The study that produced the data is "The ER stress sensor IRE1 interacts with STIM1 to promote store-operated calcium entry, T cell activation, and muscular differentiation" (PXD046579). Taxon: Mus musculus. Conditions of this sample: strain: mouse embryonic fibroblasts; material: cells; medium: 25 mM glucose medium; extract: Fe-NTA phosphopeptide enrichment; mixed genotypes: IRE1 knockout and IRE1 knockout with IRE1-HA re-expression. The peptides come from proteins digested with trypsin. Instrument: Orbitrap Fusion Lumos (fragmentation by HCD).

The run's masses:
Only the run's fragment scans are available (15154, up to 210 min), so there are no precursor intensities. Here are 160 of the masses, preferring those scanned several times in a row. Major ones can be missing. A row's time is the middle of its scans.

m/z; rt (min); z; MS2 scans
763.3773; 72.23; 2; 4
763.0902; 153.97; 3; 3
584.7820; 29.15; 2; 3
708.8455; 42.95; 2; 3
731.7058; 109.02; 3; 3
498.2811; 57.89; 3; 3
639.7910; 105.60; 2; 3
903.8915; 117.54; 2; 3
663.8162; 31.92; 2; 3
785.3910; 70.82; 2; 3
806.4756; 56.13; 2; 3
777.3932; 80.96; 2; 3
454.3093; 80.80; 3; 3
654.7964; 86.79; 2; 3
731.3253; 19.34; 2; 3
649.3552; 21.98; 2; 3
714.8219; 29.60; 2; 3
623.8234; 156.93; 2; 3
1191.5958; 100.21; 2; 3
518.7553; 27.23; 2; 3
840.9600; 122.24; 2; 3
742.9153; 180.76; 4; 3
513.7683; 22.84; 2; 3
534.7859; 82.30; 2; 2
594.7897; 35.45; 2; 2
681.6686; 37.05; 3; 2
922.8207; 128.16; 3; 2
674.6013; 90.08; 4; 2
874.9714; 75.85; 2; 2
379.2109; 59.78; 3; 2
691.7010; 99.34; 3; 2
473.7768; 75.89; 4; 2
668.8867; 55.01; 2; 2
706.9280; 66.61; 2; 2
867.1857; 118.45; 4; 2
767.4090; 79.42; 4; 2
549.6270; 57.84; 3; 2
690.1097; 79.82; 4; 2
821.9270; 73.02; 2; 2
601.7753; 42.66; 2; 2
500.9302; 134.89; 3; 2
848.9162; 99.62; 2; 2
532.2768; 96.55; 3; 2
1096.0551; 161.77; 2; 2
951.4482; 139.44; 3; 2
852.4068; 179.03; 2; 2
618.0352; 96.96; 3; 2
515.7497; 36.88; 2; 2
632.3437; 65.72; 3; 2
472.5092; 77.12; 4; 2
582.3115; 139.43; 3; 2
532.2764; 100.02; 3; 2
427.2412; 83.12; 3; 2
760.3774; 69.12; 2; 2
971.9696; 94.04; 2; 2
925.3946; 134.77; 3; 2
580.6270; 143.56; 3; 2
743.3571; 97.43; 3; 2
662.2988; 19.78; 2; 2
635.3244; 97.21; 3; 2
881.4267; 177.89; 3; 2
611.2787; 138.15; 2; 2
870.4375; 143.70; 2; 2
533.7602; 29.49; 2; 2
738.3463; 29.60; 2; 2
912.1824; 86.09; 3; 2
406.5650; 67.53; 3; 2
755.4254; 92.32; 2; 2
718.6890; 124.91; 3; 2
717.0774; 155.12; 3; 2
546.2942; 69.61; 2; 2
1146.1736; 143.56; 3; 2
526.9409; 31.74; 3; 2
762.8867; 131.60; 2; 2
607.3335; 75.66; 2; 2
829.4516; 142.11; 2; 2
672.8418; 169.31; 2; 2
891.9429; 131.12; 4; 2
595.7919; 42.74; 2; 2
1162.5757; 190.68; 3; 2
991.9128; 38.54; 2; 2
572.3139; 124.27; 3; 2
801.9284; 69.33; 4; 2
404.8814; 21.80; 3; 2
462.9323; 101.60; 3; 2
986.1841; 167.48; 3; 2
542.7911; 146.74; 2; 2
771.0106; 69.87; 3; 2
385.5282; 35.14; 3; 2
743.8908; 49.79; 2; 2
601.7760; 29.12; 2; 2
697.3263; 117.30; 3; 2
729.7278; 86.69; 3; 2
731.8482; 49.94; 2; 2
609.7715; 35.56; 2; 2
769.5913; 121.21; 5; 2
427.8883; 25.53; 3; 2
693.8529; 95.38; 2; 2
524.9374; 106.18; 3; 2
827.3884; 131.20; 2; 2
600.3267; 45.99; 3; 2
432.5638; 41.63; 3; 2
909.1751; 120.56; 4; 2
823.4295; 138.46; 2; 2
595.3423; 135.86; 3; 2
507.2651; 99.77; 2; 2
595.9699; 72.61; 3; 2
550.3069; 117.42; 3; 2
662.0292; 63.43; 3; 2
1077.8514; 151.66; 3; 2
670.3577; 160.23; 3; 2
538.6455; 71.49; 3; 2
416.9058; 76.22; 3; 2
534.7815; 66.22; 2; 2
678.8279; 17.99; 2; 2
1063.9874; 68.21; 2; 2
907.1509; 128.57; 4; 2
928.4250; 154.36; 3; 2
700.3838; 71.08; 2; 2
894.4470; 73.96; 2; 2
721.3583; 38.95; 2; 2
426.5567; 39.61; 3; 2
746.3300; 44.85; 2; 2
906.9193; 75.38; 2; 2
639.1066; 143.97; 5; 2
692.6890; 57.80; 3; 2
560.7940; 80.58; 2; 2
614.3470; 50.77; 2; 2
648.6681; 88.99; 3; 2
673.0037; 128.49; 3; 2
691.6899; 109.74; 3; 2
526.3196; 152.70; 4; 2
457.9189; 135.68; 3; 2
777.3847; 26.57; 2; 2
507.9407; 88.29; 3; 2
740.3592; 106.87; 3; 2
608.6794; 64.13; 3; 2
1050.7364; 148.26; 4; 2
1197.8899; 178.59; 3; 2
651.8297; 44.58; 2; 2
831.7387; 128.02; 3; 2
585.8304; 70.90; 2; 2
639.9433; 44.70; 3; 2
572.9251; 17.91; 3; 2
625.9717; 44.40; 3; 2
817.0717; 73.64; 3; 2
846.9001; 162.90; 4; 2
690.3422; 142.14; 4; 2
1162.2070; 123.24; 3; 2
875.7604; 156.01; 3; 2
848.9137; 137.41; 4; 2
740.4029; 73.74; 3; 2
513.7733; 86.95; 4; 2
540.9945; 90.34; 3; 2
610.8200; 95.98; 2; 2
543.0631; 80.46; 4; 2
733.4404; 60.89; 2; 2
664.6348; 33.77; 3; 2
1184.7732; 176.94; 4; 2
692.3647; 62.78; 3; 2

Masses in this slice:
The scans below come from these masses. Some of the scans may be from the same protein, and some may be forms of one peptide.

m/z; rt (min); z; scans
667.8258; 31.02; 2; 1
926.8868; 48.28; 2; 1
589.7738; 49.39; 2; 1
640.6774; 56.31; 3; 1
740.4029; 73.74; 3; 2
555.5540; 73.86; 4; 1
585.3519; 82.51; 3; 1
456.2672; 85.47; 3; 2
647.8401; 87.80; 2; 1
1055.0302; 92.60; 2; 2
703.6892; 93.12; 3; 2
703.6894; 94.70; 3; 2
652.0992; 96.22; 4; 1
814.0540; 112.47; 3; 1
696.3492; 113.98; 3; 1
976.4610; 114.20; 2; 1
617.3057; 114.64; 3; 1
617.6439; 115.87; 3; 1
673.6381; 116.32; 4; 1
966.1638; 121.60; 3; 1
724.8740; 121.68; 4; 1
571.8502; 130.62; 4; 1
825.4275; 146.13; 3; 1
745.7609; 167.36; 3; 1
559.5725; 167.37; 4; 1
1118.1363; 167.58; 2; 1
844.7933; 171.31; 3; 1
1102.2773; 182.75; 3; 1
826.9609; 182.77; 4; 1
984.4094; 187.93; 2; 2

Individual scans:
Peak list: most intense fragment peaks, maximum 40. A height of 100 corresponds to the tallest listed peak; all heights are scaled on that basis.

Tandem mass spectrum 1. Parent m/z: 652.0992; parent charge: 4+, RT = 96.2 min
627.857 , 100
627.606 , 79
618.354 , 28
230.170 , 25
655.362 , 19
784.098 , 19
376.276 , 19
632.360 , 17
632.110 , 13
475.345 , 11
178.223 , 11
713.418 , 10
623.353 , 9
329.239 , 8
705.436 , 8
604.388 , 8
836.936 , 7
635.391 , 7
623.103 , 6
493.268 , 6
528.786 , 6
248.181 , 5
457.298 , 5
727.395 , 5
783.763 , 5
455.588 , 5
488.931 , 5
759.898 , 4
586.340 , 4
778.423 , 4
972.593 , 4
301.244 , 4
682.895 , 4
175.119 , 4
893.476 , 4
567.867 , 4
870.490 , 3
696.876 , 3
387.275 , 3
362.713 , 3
Top candidate: (tmt)-VQES(ph)PSSRPERAPGLTEVK(tmt), fairly confident; (tmt)-VQESPS(ph)SRPERAPGLTEVK(tmt), doubtful
Annotation (first sequence):
ion	m/z
y1	376.276
y2	475.345
y3	604.388
y4	705.436
y7	972.593
y11²⁺	713.418
y15³⁺	618.354
b1	329.239
b2	457.298
b3	586.340
b4-H3PO4	655.362
a1	301.244
precursor-H3PO4⁴⁺	627.606
tag ion	230.170
precursor-H3PO4⁴⁺ isotope	627.857

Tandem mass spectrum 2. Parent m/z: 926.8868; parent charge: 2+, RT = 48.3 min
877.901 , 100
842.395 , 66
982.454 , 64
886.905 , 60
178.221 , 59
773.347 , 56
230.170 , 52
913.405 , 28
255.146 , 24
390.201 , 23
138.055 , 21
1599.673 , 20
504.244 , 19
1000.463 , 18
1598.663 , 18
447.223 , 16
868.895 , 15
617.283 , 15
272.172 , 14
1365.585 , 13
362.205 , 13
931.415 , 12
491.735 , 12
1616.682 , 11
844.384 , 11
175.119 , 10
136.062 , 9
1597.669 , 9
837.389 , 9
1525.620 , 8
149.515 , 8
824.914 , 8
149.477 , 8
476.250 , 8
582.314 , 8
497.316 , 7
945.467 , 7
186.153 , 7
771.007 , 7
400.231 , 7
Top candidate: (tmt)-C(cam)GGPGDAS(ph)PQGC(cam)GAPR, confident
Annotation:
ion	m/z
y1	175.119
y2	272.172
y4	400.231
y6	617.283
y8	842.395
b1	390.201
b2	447.223
b3	504.244
b6	773.347
b7	844.384
y2-NH3	255.146
y10-H3PO4	982.454
y10-H3PO4²⁺	491.735
b8-H3PO4	913.405
a1	362.205
a3	476.250
precursor-H3PO4²⁺	877.901
tag ion	230.170

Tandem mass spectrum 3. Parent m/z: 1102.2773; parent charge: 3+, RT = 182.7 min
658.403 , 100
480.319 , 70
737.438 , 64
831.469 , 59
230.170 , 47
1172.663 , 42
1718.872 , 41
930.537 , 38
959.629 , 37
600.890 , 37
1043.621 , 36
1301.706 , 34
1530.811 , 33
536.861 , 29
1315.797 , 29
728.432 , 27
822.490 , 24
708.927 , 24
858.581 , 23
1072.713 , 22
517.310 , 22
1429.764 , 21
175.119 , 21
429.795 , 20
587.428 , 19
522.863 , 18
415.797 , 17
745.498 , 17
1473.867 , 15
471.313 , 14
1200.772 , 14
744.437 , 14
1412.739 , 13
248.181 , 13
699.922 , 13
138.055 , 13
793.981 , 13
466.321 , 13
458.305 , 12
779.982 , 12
Top candidate: (tmt)-K(tmt)GTITIQDTGIGMTQEELVSNLGTIAR, confident
Annotation:
ion	m/z
y1	175.119
y5	517.310
y7	744.437
y8	831.469
y9	930.537
y10	1043.621
y11	1172.663
y12	1301.706
y13	1429.764
y14	1530.811
y16	1718.872
b1	587.428
b3	745.498
b4	858.581
b4²⁺	429.795
b5	959.629
b5²⁺	480.319
b6	1072.713
b6²⁺	536.861
b7	1200.772
b7²⁺	600.890
b8	1315.797
b8²⁺	658.403
b9²⁺	708.927
b10	1473.867
b10²⁺	737.438
b11²⁺	793.981
b12²⁺	822.490
y13-NH3	1412.739
b5-H2O²⁺	471.313
b9-H2O²⁺	699.922
b10-H2O²⁺	728.432
tag ion	230.170

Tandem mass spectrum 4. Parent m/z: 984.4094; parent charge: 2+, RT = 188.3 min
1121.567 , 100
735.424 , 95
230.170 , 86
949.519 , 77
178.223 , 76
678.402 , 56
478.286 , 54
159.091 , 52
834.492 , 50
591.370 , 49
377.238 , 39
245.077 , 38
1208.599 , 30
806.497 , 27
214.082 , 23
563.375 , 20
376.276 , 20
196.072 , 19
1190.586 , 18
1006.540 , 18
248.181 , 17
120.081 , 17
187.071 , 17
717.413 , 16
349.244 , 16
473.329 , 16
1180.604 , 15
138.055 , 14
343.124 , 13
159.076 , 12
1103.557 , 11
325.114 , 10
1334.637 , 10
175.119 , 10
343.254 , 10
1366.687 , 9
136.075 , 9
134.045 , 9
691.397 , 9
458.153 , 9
Top candidate: (tmt)-FTLSGVDGDSWS(ph)SGED, leaning; (tmt)-FTLSGVDGDSWSS(ph)GED, doubtful
Annotation (first sequence):
ion	m/z
y1	134.045
b1	377.238
b2	478.286
b3	591.370
b4	678.402
b5	735.424
b6	834.492
b7	949.519
b8	1006.540
b9	1121.567
b10	1208.599
y2-H2O	245.077
b5-H2O	717.413
b9-H2O	1103.557
b10-H2O	1190.586
a1	349.244
a3	563.375
a6	806.497
a10	1180.604
int(GE-CO)	159.076
int(GE)	187.071
imm F	120.081
imm W	159.091
tag ion	230.170

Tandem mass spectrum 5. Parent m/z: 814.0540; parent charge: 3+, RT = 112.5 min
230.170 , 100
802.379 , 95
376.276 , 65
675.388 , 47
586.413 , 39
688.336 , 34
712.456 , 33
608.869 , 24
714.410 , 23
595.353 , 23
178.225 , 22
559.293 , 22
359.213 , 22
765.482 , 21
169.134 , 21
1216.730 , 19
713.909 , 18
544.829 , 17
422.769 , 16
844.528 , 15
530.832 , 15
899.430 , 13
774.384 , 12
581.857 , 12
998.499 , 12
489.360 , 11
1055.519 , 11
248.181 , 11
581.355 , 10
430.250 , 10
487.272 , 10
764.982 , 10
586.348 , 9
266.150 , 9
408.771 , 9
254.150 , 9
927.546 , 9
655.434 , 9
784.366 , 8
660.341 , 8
Top candidate: (tmt)-EAEENPVGAC(cam)ESQGS(ph)PLK(tmt), confident
Annotation:
ion	m/z
y1	376.276
y2	489.360
y3	586.413
b1	359.213
b2	430.250
b3	559.293
b4	688.336
b5	802.379
b6	899.430
b7	998.499
b8	1055.519
y4-H3PO4	655.434
y5-H3PO4	712.456
y7-H3PO4	927.546
b5-H2O	784.366
a4	660.341
a5	774.384
int(PVG)	254.150
tag ion	230.170

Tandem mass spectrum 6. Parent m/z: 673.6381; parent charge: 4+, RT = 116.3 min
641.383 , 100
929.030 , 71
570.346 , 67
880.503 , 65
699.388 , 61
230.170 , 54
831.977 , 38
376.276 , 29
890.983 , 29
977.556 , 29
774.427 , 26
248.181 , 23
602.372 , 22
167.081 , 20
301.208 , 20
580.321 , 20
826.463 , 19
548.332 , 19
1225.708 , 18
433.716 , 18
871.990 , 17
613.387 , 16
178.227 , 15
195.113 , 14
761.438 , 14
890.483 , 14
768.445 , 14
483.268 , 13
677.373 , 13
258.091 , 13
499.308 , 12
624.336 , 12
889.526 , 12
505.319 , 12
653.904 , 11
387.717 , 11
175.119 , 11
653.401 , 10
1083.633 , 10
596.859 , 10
Top candidate: (tmt)-APTAAPPPPPPSRPGVVVPPPPPNR, confident
Annotation:
ion	m/z
y1	175.119
y4	483.268
y5	580.321
y6	677.373
y7	774.427
y7²⁺	387.717
y12	1225.708
y16²⁺	831.977
y17²⁺	880.503
y18²⁺	929.030
y19²⁺	977.556
b1	301.208
b3	499.308
b4	570.346
b5	641.383
y17-NH3²⁺	871.990
a5	613.387
int(PP)	195.113
tag ion	230.170

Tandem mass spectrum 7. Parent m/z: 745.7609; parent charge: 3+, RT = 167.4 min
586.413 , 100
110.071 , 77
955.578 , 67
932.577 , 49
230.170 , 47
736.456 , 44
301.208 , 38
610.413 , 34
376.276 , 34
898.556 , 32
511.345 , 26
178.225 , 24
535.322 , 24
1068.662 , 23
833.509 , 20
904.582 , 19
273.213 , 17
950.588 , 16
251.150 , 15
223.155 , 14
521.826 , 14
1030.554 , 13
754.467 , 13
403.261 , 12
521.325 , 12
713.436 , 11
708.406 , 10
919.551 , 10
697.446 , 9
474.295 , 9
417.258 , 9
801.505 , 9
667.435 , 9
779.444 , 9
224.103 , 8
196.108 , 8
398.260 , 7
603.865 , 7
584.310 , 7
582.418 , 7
Top candidate: (tmt)-APLVGS(ph)PVHLGPSQPLK(tmt), confident
Annotation:
ion	m/z
y1	376.276
y3	586.413
y5	801.505
y6	898.556
y7	955.578
y8	1068.662
b1	301.208
b2	398.260
b3	511.345
b4	610.413
b5	667.435
b8	1030.554
b9²⁺	584.310
y4-NH3	697.446
b6-H3PO4	736.456
b7-H3PO4	833.509
b8-H3PO4	932.577
b9-H3PO4²⁺	535.322
a1	273.213
a4	582.418
int(HL-CO)	223.155
int(HL)	251.150
imm H	110.071
tag ion	230.170

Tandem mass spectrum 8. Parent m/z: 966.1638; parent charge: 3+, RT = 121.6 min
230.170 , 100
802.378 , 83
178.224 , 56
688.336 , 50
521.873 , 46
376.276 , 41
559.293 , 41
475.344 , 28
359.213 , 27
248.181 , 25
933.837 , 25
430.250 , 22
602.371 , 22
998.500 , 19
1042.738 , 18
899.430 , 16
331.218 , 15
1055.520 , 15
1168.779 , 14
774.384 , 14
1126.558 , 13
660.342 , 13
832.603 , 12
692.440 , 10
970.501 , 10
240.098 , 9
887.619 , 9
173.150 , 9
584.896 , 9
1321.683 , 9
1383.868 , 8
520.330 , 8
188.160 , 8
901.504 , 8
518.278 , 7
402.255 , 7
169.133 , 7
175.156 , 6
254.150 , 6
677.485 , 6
Against scan 5, the neutral mass is about 456.33 Da heavier. Recurring here: scan 5's b2, b3, b4, b5, b6, b7, b8 and y1. Shifted by that mass: scan 5's y3 to 1042.738 (y5 here).
Top candidate: (tmt)-EAEENPVGAC(cam)ESQGS(ph)PLK(tmt)VK(tmt), confident
Annotation:
ion	m/z
y1	376.276
y2	475.344
y3	832.603
y5	1042.738
y5²⁺	521.873
b1	359.213
b2	430.250
b3	559.293
b4	688.336
b5	802.378
b6	899.430
b7	998.500
b8	1055.520
b9	1126.558
y7-H3PO4	1168.779
y7-H3PO4²⁺	584.896
y9-H3PO4	1383.868
y9-H3PO4²⁺	692.440
a1	331.218
a2	402.255
a4	660.342
a5	774.384
a7	970.501
int(PVG)	254.150
tag ion	230.170

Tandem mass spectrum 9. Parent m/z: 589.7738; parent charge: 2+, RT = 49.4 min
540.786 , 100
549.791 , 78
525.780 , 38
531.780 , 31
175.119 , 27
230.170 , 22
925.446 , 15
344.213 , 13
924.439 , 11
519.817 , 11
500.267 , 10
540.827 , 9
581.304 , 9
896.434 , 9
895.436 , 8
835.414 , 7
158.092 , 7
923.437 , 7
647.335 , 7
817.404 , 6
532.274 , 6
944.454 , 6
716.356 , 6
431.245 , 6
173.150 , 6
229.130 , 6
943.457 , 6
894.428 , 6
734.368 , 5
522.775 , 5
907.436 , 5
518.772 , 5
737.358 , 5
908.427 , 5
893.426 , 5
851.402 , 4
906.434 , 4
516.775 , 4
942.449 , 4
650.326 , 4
Top candidate: (tmt)-NSS(ph)FSTAR, fairly confident
Annotation:
ion	m/z
y1	175.119
y5	581.304
b1	344.213
b2	431.245
y1-NH3	158.092
y2-NH3	229.130
y6-H3PO4	650.326
y7-H3PO4	737.358
b3-H3PO4	500.267
b4-H3PO4	647.335
b5-H3PO4	734.368
b6-H3PO4	835.414
b7-H3PO4	906.434
precursor-H3PO4²⁺	540.786
tag ion	230.170
b7-H3PO4 isotope	907.436

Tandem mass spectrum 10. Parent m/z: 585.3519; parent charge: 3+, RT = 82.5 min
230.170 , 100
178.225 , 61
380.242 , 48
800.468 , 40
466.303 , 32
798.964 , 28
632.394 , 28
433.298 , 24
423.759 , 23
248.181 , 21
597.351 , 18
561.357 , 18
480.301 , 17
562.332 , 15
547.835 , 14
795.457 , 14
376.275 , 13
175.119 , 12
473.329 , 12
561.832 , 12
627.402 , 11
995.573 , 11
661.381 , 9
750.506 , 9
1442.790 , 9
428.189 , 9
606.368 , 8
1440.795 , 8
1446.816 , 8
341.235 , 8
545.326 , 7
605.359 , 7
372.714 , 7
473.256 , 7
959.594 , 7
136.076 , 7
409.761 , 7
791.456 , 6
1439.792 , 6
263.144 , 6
Top candidate: (tmt)-GK(tmt)DSLYAQGK(tmt), confident
Annotation:
ion	m/z
y1	376.275
y2	433.298
y3	561.357
y4	632.394
y5	795.457
y7	995.573
b3²⁺	380.242
b4²⁺	423.759
b5	959.594
b5²⁺	480.301
b6²⁺	561.832
b7²⁺	597.351
b8²⁺	661.381
imm Y	136.076
tag ion	230.170
b6²⁺ isotope	562.332

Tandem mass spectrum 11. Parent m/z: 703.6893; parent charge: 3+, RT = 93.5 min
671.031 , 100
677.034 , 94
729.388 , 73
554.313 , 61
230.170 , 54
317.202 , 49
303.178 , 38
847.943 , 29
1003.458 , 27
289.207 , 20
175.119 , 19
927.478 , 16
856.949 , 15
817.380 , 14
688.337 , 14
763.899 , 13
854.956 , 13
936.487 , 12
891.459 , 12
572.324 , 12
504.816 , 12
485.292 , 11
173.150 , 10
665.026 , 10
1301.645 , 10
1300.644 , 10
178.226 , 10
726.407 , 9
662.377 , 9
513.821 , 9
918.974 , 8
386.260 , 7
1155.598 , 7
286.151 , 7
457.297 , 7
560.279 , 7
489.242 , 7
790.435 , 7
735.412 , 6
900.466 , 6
Top candidate: (tmt)-SPAS(ph)PK(tmt)WEQAGEQR, confident
Annotation:
ion	m/z
y1	175.119
y2	303.178
y4	489.242
y5	560.279
y6	688.337
y7	817.380
y8	1003.458
y10²⁺	729.388
b1	317.202
b3	485.292
y2-NH3	286.151
y11-H3PO4²⁺	763.899
y13-H3PO4²⁺	847.943
b4-H3PO4	554.313
b6-H3PO4²⁺	504.816
b8-H3PO4²⁺	662.377
b9-H3PO4²⁺	726.407
b11-H3PO4²⁺	790.435
b12-H3PO4²⁺	854.956
a1	289.207
a2	386.260
a3	457.297
precursor-H3PO4³⁺	671.031
tag ion	230.170

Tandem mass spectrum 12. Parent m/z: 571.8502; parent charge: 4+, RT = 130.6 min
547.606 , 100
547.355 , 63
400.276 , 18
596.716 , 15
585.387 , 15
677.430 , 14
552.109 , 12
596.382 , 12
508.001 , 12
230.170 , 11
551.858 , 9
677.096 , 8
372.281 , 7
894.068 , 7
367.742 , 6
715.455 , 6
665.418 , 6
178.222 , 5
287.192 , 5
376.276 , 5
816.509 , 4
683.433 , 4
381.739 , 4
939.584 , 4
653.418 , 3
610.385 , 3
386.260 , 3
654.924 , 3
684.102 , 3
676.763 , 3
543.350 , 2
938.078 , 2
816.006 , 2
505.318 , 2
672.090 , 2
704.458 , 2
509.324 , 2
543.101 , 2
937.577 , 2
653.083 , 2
Top candidate: (tmt)-GIPVS(ph)PVRPK(tmt)PIEK(tmt), confident
Annotation:
ion	m/z
y1	376.276
y2	505.318
y4	715.455
y6²⁺	585.387
y9³⁺	508.001
b1	287.192
b2	400.276
y7-NH3²⁺	654.924
y8-NH3²⁺	704.458
y12-H3PO4²⁺	894.068
b5-H3PO4	665.418
b8-H3PO4²⁺	509.324
a2	372.281
precursor-H3PO4⁴⁺	547.355
tag ion	230.170
precursor-H3PO4⁴⁺ isotope	547.606

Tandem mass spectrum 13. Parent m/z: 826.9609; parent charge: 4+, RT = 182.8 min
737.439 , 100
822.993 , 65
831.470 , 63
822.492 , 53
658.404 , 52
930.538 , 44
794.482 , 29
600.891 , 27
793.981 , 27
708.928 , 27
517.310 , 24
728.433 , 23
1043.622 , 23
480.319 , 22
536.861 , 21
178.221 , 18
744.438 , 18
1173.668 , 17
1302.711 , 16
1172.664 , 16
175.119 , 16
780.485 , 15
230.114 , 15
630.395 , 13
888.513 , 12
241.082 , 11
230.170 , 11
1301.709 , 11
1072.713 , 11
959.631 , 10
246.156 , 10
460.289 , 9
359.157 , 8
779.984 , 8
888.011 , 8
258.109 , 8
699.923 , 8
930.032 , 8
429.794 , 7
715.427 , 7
Same neutral mass as scan 3, in a different charge state and at about the same time. Recurring here: that scan's y1, y5, y7, y8, y9, y10, y11 and y12.
Top candidate: (tmt)-K(tmt)GTITIQDTGIGMTQEELVSNLGTIAR, confident
Annotation:
ion	m/z
y1	175.119
y2	246.156
y4	460.289
y5	517.310
y6	630.395
y7	744.438
y8	831.470
y9	930.538
y10	1043.622
y11	1172.664
y12	1301.709
b4²⁺	429.794
b5	959.631
b5²⁺	480.319
b6	1072.713
b6²⁺	536.861
b7²⁺	600.891
b8²⁺	658.404
b9²⁺	708.928
b10²⁺	737.439
b11²⁺	793.981
b12²⁺	822.492
b13²⁺	888.011
b9-H2O²⁺	699.923
b10-H2O²⁺	728.433
int(TQ)	230.114
int(QE)	258.109
int(TQE)	359.157
tag ion	230.170
b11²⁺ isotope	794.482
b12²⁺ isotope	822.993
b13²⁺ isotope	888.513
y11 isotope	1173.668
y12 isotope	1302.711

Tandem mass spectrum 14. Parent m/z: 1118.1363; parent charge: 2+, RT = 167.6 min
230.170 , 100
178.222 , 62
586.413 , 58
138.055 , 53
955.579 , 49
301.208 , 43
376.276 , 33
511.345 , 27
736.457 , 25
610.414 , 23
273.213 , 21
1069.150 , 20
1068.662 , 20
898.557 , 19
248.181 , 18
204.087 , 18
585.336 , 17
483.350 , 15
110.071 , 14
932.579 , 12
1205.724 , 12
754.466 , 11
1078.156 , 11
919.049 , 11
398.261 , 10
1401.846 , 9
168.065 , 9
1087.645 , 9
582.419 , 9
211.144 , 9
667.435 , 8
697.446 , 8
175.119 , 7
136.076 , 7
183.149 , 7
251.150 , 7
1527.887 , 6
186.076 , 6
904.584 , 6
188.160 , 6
Same neutral mass as scan 7, at another charge and at about the same time. The peaks in common include that scan's b3, b4, b5, y1, y3, y6, y7 and y8.
Top candidate: (tmt)-APLVGS(ph)PVHLGPSQPLK(tmt), confident
Annotation:
ion	m/z
y1	376.276
y3	586.413
y6	898.557
y7	955.579
y8	1068.662
y9	1205.724
y11	1401.846
b1	301.208
b2	398.261
b3	511.345
b4	610.414
b5	667.435
y4-NH3	697.446
y13-H3PO4	1527.887
y16-H3PO4²⁺	919.049
b6-H3PO4	736.457
b8-H3PO4	932.579
a1	273.213
a3	483.350
a4	582.419
precursor-H3PO4²⁺	1069.150
int(PL-CO)	183.149
int(PL)	211.144
int(HL)	251.150
imm H	110.071
tag ion	230.170

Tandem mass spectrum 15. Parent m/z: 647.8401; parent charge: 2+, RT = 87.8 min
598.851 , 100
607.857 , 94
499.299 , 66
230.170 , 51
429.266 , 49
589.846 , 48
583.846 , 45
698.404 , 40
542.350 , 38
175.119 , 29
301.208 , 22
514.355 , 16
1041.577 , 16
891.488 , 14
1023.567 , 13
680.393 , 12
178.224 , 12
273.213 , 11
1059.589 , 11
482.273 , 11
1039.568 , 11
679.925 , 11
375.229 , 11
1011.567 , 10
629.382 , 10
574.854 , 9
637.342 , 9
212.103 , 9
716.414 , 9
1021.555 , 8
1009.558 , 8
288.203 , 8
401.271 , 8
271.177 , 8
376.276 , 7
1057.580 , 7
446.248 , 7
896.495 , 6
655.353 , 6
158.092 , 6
Top candidate: (tmt)-AQISS(ph)PNLR, confident
Annotation:
ion	m/z
y1	175.119
y2	288.203
y4	499.299
b1	301.208
b2	429.266
b3	542.350
b4	629.382
y1-NH3	158.092
y2-NH3	271.177
y4-NH3	482.273
y6-H3PO4	655.353
y8-H3PO4	896.495
b5-H3PO4	698.404
a1	273.213
a2	401.271
a3	514.355
precursor-H3PO4²⁺	598.851
int(PN)	212.103
tag ion	230.170

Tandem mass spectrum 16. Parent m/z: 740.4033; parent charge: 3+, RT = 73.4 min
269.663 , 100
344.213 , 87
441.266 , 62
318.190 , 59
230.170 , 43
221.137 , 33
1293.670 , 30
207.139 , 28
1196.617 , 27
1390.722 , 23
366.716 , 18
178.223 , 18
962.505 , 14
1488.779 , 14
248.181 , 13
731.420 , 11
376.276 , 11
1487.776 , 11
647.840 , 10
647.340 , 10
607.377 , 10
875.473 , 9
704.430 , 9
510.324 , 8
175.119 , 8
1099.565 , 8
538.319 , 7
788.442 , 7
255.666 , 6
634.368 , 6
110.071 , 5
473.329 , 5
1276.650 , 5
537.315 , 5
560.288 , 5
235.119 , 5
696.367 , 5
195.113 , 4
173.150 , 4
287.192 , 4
Top candidate: (tmt)-GGPPPPPPPPHSSGPPPPPAR, confident
Annotation:
ion	m/z
y1	175.119
y5	537.315
y6	634.368
y7	731.420
y8	788.442
y9	875.473
y10	962.505
y11	1099.565
y12	1196.617
y13	1293.670
y13²⁺	647.340
y14	1390.722
y15	1487.776
b1	287.192
b2	344.213
b3	441.266
b4	538.319
b14	1488.779
y13-NH3	1276.650
a4	510.324
int(PP)	195.113
int(PH)	235.119
imm H	110.071
tag ion	230.170
y13²⁺ isotope	647.840

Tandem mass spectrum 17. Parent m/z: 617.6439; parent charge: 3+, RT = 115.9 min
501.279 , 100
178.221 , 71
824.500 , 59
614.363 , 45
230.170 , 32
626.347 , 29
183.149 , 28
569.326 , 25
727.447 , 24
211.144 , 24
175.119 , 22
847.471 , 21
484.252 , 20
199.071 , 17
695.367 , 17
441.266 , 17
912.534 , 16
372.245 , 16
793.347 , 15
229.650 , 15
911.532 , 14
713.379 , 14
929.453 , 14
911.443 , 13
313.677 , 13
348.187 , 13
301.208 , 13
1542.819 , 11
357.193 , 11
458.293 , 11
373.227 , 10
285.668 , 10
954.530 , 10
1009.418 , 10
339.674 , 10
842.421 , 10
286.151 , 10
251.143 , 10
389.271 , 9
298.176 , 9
Top candidate: (tmt)-AAS(ph)QGSESPLLPTQR, confident
Annotation:
ion	m/z
y1	175.119
y4	501.279
y4²⁺	251.143
y5	614.363
y6	727.447
y7	824.500
y8	911.532
b1	301.208
b2	372.245
y2-NH3	286.151
y4-NH3	484.252
b3-H3PO4	441.266
b4-H3PO4	569.326
b5-H3PO4	626.347
b6-H3PO4	713.379
b6-H2O	793.347
b7-H3PO4	842.421
b8-H3PO4	929.453
b8-H2O	1009.418
int(PL-CO)	183.149
int(PL)	211.144
int(SPL)	298.176
tag ion	230.170
y8 isotope	912.534

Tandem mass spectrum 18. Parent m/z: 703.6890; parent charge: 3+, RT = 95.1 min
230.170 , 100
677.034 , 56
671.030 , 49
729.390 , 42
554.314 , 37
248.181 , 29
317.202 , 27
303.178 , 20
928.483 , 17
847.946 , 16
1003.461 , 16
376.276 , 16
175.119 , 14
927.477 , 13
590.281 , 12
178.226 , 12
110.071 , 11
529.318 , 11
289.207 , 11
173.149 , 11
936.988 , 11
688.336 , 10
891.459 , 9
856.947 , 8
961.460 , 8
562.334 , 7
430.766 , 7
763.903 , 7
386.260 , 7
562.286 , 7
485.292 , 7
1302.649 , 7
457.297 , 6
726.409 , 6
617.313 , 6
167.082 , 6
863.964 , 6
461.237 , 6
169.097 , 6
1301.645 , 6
The same precursor as scan 11, but 2 min later. The peaks in common include scan 11's b1, b3, y1, y2, y6, y8 and y10²⁺.
Top candidate: (tmt)-SPAS(ph)PK(tmt)WEQAGEQR, confident
Annotation:
ion	m/z
y1	175.119
y2	303.178
y6	688.336
y8	1003.461
y10²⁺	729.390
b1	317.202
b3	485.292
y11-H3PO4²⁺	763.903
y13-H3PO4²⁺	847.946
b4-H3PO4	554.314
b9-H3PO4²⁺	726.409
a1	289.207
a2	386.260
a3	457.297
precursor-H3PO4³⁺	671.030
int(PA)	169.097
tag ion	230.170

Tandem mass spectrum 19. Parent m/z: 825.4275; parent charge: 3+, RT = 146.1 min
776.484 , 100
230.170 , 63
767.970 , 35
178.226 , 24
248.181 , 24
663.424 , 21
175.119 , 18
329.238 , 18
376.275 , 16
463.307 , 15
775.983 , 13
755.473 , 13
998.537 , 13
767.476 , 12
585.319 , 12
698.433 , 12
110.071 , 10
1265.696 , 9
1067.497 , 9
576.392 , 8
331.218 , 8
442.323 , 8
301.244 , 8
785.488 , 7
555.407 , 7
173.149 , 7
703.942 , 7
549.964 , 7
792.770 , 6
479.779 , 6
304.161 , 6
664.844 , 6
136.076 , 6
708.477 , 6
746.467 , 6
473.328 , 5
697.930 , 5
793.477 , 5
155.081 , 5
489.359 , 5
Top candidate: (tmt)-TSSRET(ph)IPMNASNLSLSK(tmt), doubtful; (tmt)-TS(ph)SRETIPMNASNLSLSK(tmt), doubtful; (tmt)-TSS(ph)RETIPMNASNLSLSK(tmt), doubtful
Annotation (first sequence):
ion	m/z
y1	376.275
y2	463.307
y3	576.392
y4	663.424
b1	331.218
b7-NH3	1067.497
b10-H3PO4²⁺	664.844
precursor-H3PO4³⁺	792.770
tag ion	230.170

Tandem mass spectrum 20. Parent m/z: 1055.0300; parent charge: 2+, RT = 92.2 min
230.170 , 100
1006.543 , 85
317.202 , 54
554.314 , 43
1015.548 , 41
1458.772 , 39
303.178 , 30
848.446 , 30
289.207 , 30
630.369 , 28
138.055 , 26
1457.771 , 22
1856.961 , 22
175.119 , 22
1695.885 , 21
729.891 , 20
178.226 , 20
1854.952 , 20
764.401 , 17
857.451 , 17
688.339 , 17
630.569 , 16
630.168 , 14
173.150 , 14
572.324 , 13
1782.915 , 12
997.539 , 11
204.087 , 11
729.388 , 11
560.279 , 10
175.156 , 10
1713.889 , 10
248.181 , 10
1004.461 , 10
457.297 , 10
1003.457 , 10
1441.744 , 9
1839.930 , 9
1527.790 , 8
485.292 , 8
Same neutral mass as scan 18, at another charge, but 3 min earlier. The peaks in common include that scan's b1, b3, y1, y2, y6, y8 and y10²⁺.
Top candidate: (tmt)-SPAS(ph)PK(tmt)WEQAGEQR, confident
Annotation:
ion	m/z
y1	175.119
y2	303.178
y5	560.279
y6	688.339
y8	1003.457
y10	1457.771
y10²⁺	729.388
b1	317.202
b3	485.292
b4-H3PO4	554.314
a1	289.207
a3	457.297
tag ion	230.170
y8 isotope	1004.461
y10 isotope	1458.772

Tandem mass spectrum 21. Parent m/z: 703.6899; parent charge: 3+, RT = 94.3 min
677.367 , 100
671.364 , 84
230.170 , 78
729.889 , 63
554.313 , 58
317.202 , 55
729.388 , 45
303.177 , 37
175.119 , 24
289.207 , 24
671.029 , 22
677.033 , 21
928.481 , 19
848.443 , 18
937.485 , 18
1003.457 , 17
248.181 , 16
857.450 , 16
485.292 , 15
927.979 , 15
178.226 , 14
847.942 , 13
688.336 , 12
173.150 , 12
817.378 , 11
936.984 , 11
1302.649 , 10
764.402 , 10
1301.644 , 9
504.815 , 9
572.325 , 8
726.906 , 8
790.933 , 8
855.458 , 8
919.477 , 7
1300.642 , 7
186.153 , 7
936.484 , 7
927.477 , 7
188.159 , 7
Same precursor as scan 11. The peaks in common include scan 11's b1, b3, y1, y2, y6, y7, y8 and y10²⁺.
Top candidate: (tmt)-SPAS(ph)PK(tmt)WEQAGEQR, confident
Annotation:
ion	m/z
y1	175.119
y2	303.177
y6	688.336
y7	817.378
y8	1003.457
y10²⁺	729.388
b1	317.202
b3	485.292
y13-H3PO4²⁺	847.942
b4-H3PO4	554.313
b6-H3PO4²⁺	504.815
a1	289.207
precursor-H3PO4³⁺	671.029
tag ion	230.170
y10²⁺ isotope	729.889
y13-H3PO4²⁺ isotope	848.443

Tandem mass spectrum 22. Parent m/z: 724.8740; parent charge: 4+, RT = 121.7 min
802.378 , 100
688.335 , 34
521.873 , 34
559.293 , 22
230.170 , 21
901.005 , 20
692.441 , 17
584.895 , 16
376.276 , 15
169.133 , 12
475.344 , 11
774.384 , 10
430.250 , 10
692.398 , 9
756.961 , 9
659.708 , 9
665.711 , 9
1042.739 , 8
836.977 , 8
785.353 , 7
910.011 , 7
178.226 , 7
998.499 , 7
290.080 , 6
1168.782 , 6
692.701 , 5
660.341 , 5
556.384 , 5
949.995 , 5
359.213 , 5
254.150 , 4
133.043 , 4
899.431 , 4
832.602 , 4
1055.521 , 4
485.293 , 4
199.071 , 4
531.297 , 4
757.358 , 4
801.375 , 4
The same neutral mass as scan 8, at another charge and at about the same time. Recurring here: scan 8's b6, b7, b8, y1, y2, y3, y5 and y5²⁺.
Top candidate: (tmt)-EAEENPVGAC(cam)ESQGS(ph)PLK(tmt)VK(tmt), confident
Annotation:
ion	m/z
y1	376.276
y2	475.344
y3	832.602
y5	1042.739
y5²⁺	521.873
y13²⁺	949.995
b1	359.213
b2	430.250
b3	559.293
b4	688.335
b5	802.378
b6	899.431
b7	998.499
b8	1055.521
y6-H3PO4²⁺	556.384
y7-H3PO4	1168.782
y7-H3PO4²⁺	584.895
y9-H3PO4²⁺	692.441
y10-H3PO4²⁺	756.961
y11-H3PO4²⁺	836.977
y13-H3PO4²⁺	901.005
b5-NH3	785.353
a3	531.297
a4	660.341
a5	774.384
int(PVG)	254.150
int(C(cam)E)	290.080
imm C(cam)	133.043
tag ion	230.170

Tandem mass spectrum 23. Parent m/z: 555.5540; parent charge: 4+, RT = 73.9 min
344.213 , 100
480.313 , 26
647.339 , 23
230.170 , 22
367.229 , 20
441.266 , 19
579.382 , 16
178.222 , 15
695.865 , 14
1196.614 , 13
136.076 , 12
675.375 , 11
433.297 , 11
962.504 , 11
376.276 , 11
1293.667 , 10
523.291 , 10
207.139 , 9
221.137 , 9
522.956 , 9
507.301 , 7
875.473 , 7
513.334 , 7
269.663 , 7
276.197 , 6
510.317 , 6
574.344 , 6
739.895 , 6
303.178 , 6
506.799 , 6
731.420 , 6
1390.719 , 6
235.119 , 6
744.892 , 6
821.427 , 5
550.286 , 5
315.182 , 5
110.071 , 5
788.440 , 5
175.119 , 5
The same neutral mass as scan 16, at another charge. Recurring here: that scan's y7, y8, y9, y10, y12, y13, y13²⁺ and y14.
Top candidate: (tmt)-GGPPPPPPPPHSSGPPPPPAR, confident
Annotation:
ion	m/z
y1	175.119
y7	731.420
y8	788.440
y9	875.473
y10	962.504
y11²⁺	550.286
y12	1196.614
y13	1293.667
y13²⁺	647.339
y14	1390.719
y14²⁺	695.865
b2	344.213
b3	441.266
b14²⁺	744.892
int(PH)	235.119
imm H	110.071
tag ion	230.170

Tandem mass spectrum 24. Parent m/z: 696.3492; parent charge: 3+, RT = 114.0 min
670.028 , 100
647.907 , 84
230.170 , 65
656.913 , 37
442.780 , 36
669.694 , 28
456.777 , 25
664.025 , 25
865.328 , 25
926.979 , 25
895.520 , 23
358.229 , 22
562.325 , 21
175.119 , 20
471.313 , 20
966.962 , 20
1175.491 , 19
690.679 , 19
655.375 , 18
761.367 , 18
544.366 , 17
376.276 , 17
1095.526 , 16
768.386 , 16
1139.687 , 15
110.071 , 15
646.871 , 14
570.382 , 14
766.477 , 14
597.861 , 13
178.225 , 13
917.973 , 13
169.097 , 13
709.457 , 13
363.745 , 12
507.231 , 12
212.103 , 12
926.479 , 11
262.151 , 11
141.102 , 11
Top candidate: (tmt)-QLVRGEPNVSY(ph)IC(cam)SR, confident
Annotation:
ion	m/z
y1	175.119
y2	262.151
y6	865.328
y9	1175.491
b1	358.229
b2	471.313
b3	570.382
b4²⁺	363.745
b6²⁺	456.777
b8²⁺	562.325
b10²⁺	655.375
b4-NH3	709.457
b5-NH3	766.477
b6-NH3	895.520
precursor-NH3³⁺	690.679
tag ion	230.170

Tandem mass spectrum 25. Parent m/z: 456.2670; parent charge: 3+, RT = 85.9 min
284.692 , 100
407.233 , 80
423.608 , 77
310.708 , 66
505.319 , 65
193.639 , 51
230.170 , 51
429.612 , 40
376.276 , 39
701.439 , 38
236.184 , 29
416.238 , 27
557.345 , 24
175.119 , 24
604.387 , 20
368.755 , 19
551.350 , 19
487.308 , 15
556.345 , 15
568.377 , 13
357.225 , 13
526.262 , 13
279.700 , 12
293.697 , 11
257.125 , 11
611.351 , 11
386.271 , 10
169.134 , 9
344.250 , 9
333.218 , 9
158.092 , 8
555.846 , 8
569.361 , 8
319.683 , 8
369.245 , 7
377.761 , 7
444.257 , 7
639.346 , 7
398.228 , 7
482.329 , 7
Top candidate: (tmt)-RLS(ph)PVEK(tmt), confident
Annotation:
ion	m/z
y1	376.276
y2	505.319
y3	604.387
y4	701.439
b1	386.271
b1²⁺	193.639
y2-H2O	487.308
b2-NH3	482.329
b3-H3PO4	568.377
b3-H3PO4²⁺	284.692
b4-H3PO4²⁺	333.218
precursor-H3PO4³⁺	423.608
tag ion	230.170

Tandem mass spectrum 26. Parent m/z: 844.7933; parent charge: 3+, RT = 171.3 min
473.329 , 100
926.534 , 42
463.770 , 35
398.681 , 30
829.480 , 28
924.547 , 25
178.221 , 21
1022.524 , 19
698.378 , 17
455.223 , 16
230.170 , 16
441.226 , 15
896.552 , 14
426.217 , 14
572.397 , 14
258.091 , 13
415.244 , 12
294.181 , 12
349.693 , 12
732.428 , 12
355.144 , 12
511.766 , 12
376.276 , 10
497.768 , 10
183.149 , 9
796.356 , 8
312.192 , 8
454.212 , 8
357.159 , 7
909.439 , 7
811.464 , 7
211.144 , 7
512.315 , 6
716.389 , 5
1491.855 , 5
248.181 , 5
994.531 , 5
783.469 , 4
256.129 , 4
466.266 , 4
Top candidate: (tmt)-RGS(ph)ADIIPLTATTPPC(cam)VPK(tmt), confident
Annotation:
ion	m/z
y1	376.276
y2	473.329
y3	572.397
y4	732.428
y5	829.480
y5²⁺	415.244
y6	926.534
y6²⁺	463.770
b5	796.356
b5²⁺	398.681
b6	909.439
b6²⁺	455.223
b7	1022.524
b7²⁺	511.766
b3-H3PO4	512.315
b5-H3PO4	698.378
b5-H3PO4²⁺	349.693
b6-H3PO4	811.464
b7-H3PO4	924.547
a7	994.531
int(IP-CO)	183.149
int(IP)	211.144
int(PC(cam))	258.091
int(PLT-H2O)	294.181
int(PLT)	312.192
int(PPC(cam))	355.144
int(PC(cam)V)	357.159
int(PPC(cam)V)	454.212
tag ion	230.170

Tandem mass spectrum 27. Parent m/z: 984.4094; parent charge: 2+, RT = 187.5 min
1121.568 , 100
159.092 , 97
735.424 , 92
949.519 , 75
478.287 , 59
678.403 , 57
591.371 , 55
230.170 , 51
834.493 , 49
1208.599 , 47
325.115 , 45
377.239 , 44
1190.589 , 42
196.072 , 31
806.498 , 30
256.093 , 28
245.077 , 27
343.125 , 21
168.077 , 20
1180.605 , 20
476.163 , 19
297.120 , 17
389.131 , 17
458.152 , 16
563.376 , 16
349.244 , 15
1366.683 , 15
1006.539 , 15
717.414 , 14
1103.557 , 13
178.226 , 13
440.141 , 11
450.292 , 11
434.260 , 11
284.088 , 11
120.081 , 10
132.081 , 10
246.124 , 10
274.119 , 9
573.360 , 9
Top candidate: (tmt)-FTLSGVDGDSWSS(ph)GED, tentative; (tmt)-FTLSGVDGDSWS(ph)SGED, tentative
Annotation (first sequence):
ion	m/z
b1	377.239
b2	478.287
b3	591.371
b4	678.403
b5	735.424
b6	834.493
b7	949.519
b8	1006.539
b9	1121.568
b10	1208.599
y2-H2O	245.077
y4-H3PO4	389.131
y5-H3PO4	476.163
b3-H2O	573.360
b5-H2O	717.414
b9-H2O	1103.557
b10-H2O	1190.589
a1	349.244
a2	450.292
a3	563.376
a6	806.498
a10	1180.605
int(SW-CO)	246.124
int(SW)	274.119
imm F	120.081
imm W	159.092
tag ion	230.170

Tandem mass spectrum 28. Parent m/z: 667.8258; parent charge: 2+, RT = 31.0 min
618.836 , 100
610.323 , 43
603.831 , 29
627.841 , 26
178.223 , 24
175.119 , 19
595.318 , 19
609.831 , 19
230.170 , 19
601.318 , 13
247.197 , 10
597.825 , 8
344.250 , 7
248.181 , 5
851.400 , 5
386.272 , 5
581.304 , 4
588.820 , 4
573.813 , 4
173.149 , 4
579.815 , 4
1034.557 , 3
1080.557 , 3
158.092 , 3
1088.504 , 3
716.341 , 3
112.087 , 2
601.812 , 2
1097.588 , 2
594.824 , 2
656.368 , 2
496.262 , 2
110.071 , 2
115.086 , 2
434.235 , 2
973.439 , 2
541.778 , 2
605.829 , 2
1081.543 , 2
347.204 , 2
Top candidate: (tmt)-RNSS(ph)FSTAR, leaning; (tmt)-RNS(ph)SFSTAR, doubtful
Annotation (first sequence):
ion	m/z
y1	175.119
y3	347.204
y4	434.235
y5	581.304
b1	386.272
y1-NH3	158.092
y8-H3PO4	851.400
b4-H3PO4	656.368
b7-H3PO4²⁺	496.262
precursor-H3PO4²⁺	618.836
imm R-NH3	112.087
tag ion	230.170

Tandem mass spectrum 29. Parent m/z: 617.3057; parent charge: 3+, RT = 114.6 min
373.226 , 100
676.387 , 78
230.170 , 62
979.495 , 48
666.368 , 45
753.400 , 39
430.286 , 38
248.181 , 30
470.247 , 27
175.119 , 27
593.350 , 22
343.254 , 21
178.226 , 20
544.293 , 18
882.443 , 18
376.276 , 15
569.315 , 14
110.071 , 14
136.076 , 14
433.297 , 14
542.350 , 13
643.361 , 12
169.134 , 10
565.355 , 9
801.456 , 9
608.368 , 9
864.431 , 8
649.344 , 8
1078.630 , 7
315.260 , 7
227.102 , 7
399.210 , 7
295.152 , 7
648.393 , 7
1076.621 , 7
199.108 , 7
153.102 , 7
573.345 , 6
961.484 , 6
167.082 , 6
Top candidate: (tmt)-ISYT(ph)PPESPVASHR, confident
Annotation:
ion	m/z
y1	175.119
y3	399.210
y4	470.247
y5	569.315
y6	666.368
y7	753.400
y8	882.443
y9	979.495
b1	343.254
b2	430.286
b3	593.350
y2-NH3	295.152
y6-NH3	649.344
y8-H2O	864.431
y9-H2O	961.484
b4-H3PO4	676.387
a1	315.260
a3	565.355
int(PE-CO)	199.108
int(PE)	227.102
imm H	110.071
imm Y	136.076
tag ion	230.170

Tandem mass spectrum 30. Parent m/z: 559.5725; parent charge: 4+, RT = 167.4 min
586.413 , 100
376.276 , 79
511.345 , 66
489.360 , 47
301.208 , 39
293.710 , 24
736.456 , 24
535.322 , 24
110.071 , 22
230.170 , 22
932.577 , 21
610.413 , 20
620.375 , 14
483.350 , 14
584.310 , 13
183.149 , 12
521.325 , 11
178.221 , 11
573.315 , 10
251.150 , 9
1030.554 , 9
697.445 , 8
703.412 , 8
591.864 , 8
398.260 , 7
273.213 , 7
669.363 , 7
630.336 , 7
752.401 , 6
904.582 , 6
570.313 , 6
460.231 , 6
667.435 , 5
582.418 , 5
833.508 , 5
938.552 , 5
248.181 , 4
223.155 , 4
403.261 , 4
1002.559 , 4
Same neutral mass as scan 7, at another charge and at about the same time. Recurring here: that scan's b2, b3, b4, b5, b8, b9²⁺, y1 and y3.
Top candidate: (tmt)-APLVGS(ph)PVHLGPSQPLK(tmt), confident
Annotation:
ion	m/z
y1	376.276
y2	489.360
y3	586.413
y3²⁺	293.710
b1	301.208
b2	398.260
b3	511.345
b4	610.413
b5	667.435
b8	1030.554
b9²⁺	584.310
b11²⁺	669.363
y4-NH3	697.445
y7-NH3	938.552
b6-H3PO4	736.456
b7-H3PO4	833.508
b8-H3PO4	932.577
b9-H3PO4²⁺	535.322
b10-H3PO4²⁺	591.864
b11-H3PO4²⁺	620.375
b13-H2O²⁺	752.401
a1	273.213
a3	483.350
a4	582.418
a8	1002.559
int(HL-CO)	223.155
int(HL)	251.150
imm H	110.071
tag ion	230.170

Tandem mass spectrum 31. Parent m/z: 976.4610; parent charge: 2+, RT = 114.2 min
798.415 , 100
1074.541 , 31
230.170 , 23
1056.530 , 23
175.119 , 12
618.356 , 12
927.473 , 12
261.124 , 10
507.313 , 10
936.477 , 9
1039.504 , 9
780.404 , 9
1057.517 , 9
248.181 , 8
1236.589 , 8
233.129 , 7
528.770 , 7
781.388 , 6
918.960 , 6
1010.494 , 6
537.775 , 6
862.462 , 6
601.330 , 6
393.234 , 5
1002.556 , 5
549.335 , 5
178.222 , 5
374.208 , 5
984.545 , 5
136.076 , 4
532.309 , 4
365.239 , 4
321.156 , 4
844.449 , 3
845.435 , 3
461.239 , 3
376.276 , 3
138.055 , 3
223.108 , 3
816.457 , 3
Top candidate: (tmt)-YRS(ph)PEPDPYLSYR, confident
Annotation:
ion	m/z
y1	175.119
y6	798.415
y8	1010.494
y10	1236.589
b1	393.234
b2	549.335
y2-NH3	321.156
y6-H2O	780.404
y6-NH3	781.388
b2-NH3	532.309
b3-H3PO4	618.356
b5-H3PO4	844.449
b7-H3PO4	1056.530
b7-H3PO4²⁺	528.770
a1	365.239
precursor-H3PO4²⁺	927.473
int(PY-CO)	233.129
int(PY)	261.124
int(PYL)	374.208
int(PYLS)	461.239
imm Y	136.076
tag ion	230.170

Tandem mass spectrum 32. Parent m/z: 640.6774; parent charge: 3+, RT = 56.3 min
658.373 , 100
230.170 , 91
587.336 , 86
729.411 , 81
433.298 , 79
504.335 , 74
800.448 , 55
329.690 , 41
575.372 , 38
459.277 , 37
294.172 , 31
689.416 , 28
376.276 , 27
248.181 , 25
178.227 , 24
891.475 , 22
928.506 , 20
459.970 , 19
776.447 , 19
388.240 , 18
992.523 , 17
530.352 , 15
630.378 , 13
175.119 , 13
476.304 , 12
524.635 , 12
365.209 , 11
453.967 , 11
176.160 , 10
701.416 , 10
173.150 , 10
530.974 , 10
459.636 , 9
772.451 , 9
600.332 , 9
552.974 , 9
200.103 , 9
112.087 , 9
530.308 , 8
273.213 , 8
Top candidate: unknown

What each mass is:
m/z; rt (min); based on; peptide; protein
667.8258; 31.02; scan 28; (tmt)-RNSS(ph)FSTAR (site uncertain); Sh3pxd2a
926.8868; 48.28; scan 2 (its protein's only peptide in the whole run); (tmt)-C(cam)GGPGDAS(ph)PQGC(cam)GAPR; Wee1 (rests on one peptide)
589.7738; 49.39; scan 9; (tmt)-NSS(ph)FSTAR; Sh3pxd2a
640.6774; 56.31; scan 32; no label; -
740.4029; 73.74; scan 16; (tmt)-GGPPPPPPPPHSSGPPPPPAR; Wasl
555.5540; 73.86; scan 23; (tmt)-GGPPPPPPPPHSSGPPPPPAR; Wasl
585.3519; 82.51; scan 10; (tmt)-GK(tmt)DSLYAQGK(tmt); Rpl36a
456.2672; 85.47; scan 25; (tmt)-RLS(ph)PVEK(tmt); Etv6
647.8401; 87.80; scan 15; (tmt)-AQISS(ph)PNLR; Sh3pxd2a
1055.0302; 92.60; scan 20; (tmt)-SPAS(ph)PK(tmt)WEQAGEQR; Nes
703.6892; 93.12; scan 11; (tmt)-SPAS(ph)PK(tmt)WEQAGEQR; Nes
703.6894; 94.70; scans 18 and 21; (tmt)-SPAS(ph)PK(tmt)WEQAGEQR; Nes
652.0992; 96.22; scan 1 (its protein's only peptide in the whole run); (tmt)-VQES(ph)PSSRPERAPGLTEVK(tmt) (site uncertain); RIKEN cDNA 2900026A02 gene (A0A1B0GR85) (rests on one peptide)
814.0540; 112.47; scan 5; (tmt)-EAEENPVGAC(cam)ESQGS(ph)PLK(tmt); Sh3pxd2a
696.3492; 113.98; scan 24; (tmt)-QLVRGEPNVSY(ph)IC(cam)SR; Gsk3a (or a close relative)
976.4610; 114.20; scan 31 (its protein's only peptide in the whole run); (tmt)-YRS(ph)PEPDPYLSYR; Clk3 (rests on one peptide)
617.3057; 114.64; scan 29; (tmt)-ISYT(ph)PPESPVASHR; Etv6
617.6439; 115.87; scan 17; (tmt)-AAS(ph)QGSESPLLPTQR; Sh3pxd2a
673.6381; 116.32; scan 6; (tmt)-APTAAPPPPPPSRPGVVVPPPPPNR; Wasl
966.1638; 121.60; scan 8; (tmt)-EAEENPVGAC(cam)ESQGS(ph)PLK(tmt)VK(tmt); Sh3pxd2a
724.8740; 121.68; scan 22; (tmt)-EAEENPVGAC(cam)ESQGS(ph)PLK(tmt)VK(tmt); Sh3pxd2a
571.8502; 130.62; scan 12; (tmt)-GIPVS(ph)PVRPK(tmt)PIEK(tmt); Sh3pxd2a
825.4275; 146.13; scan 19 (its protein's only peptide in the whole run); (tmt)-TSSRET(ph)IPMNASNLSLSK(tmt) (site uncertain); Fas (rests on one peptide)
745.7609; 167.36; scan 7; (tmt)-APLVGS(ph)PVHLGPSQPLK(tmt); Nes
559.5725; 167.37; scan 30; (tmt)-APLVGS(ph)PVHLGPSQPLK(tmt); Nes
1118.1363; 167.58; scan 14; (tmt)-APLVGS(ph)PVHLGPSQPLK(tmt); Nes
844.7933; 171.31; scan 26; (tmt)-RGS(ph)ADIIPLTATTPPC(cam)VPK(tmt); Sh3pxd2a
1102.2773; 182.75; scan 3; (tmt)-K(tmt)GTITIQDTGIGMTQEELVSNLGTIAR; Trap1
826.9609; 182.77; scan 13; (tmt)-K(tmt)GTITIQDTGIGMTQEELVSNLGTIAR; Trap1
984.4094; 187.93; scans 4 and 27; (tmt)-FTLSGVDGDSWS(ph)SGED (site uncertain); Nes

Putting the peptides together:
- Scans 4, 7, 11, 14, 18, 20, 21, 27 and 30: 3 peptides of Nestin (Nes, Q6P5H2). These scans cover residues 1562-1575 and 1832-1864 of its 1864 residues.
- Scans 5, 8, 9, 12, 15, 17, 22, 26 and 28: 8 peptides of SH3 and PX domain-containing protein 2A (Sh3pxd2a, O89032). These scans cover residues 416-424, 532-551, 810-828, 1005-1013, 1027-1041 and 1043-1056 of its 1124 residues.
- Scans 6, 16 and 23: 2 peptides of Actin nucleation-promoting factor WASL (Wasl, Q91YD9). These scans cover residues 282-302 and 314-338 of its 501 residues.
- Scans 25 and 29: 2 peptides of Transcription factor ETV6 (Etv6, P97360). These scans cover residues 15-28 and 213-219 of its 485 residues.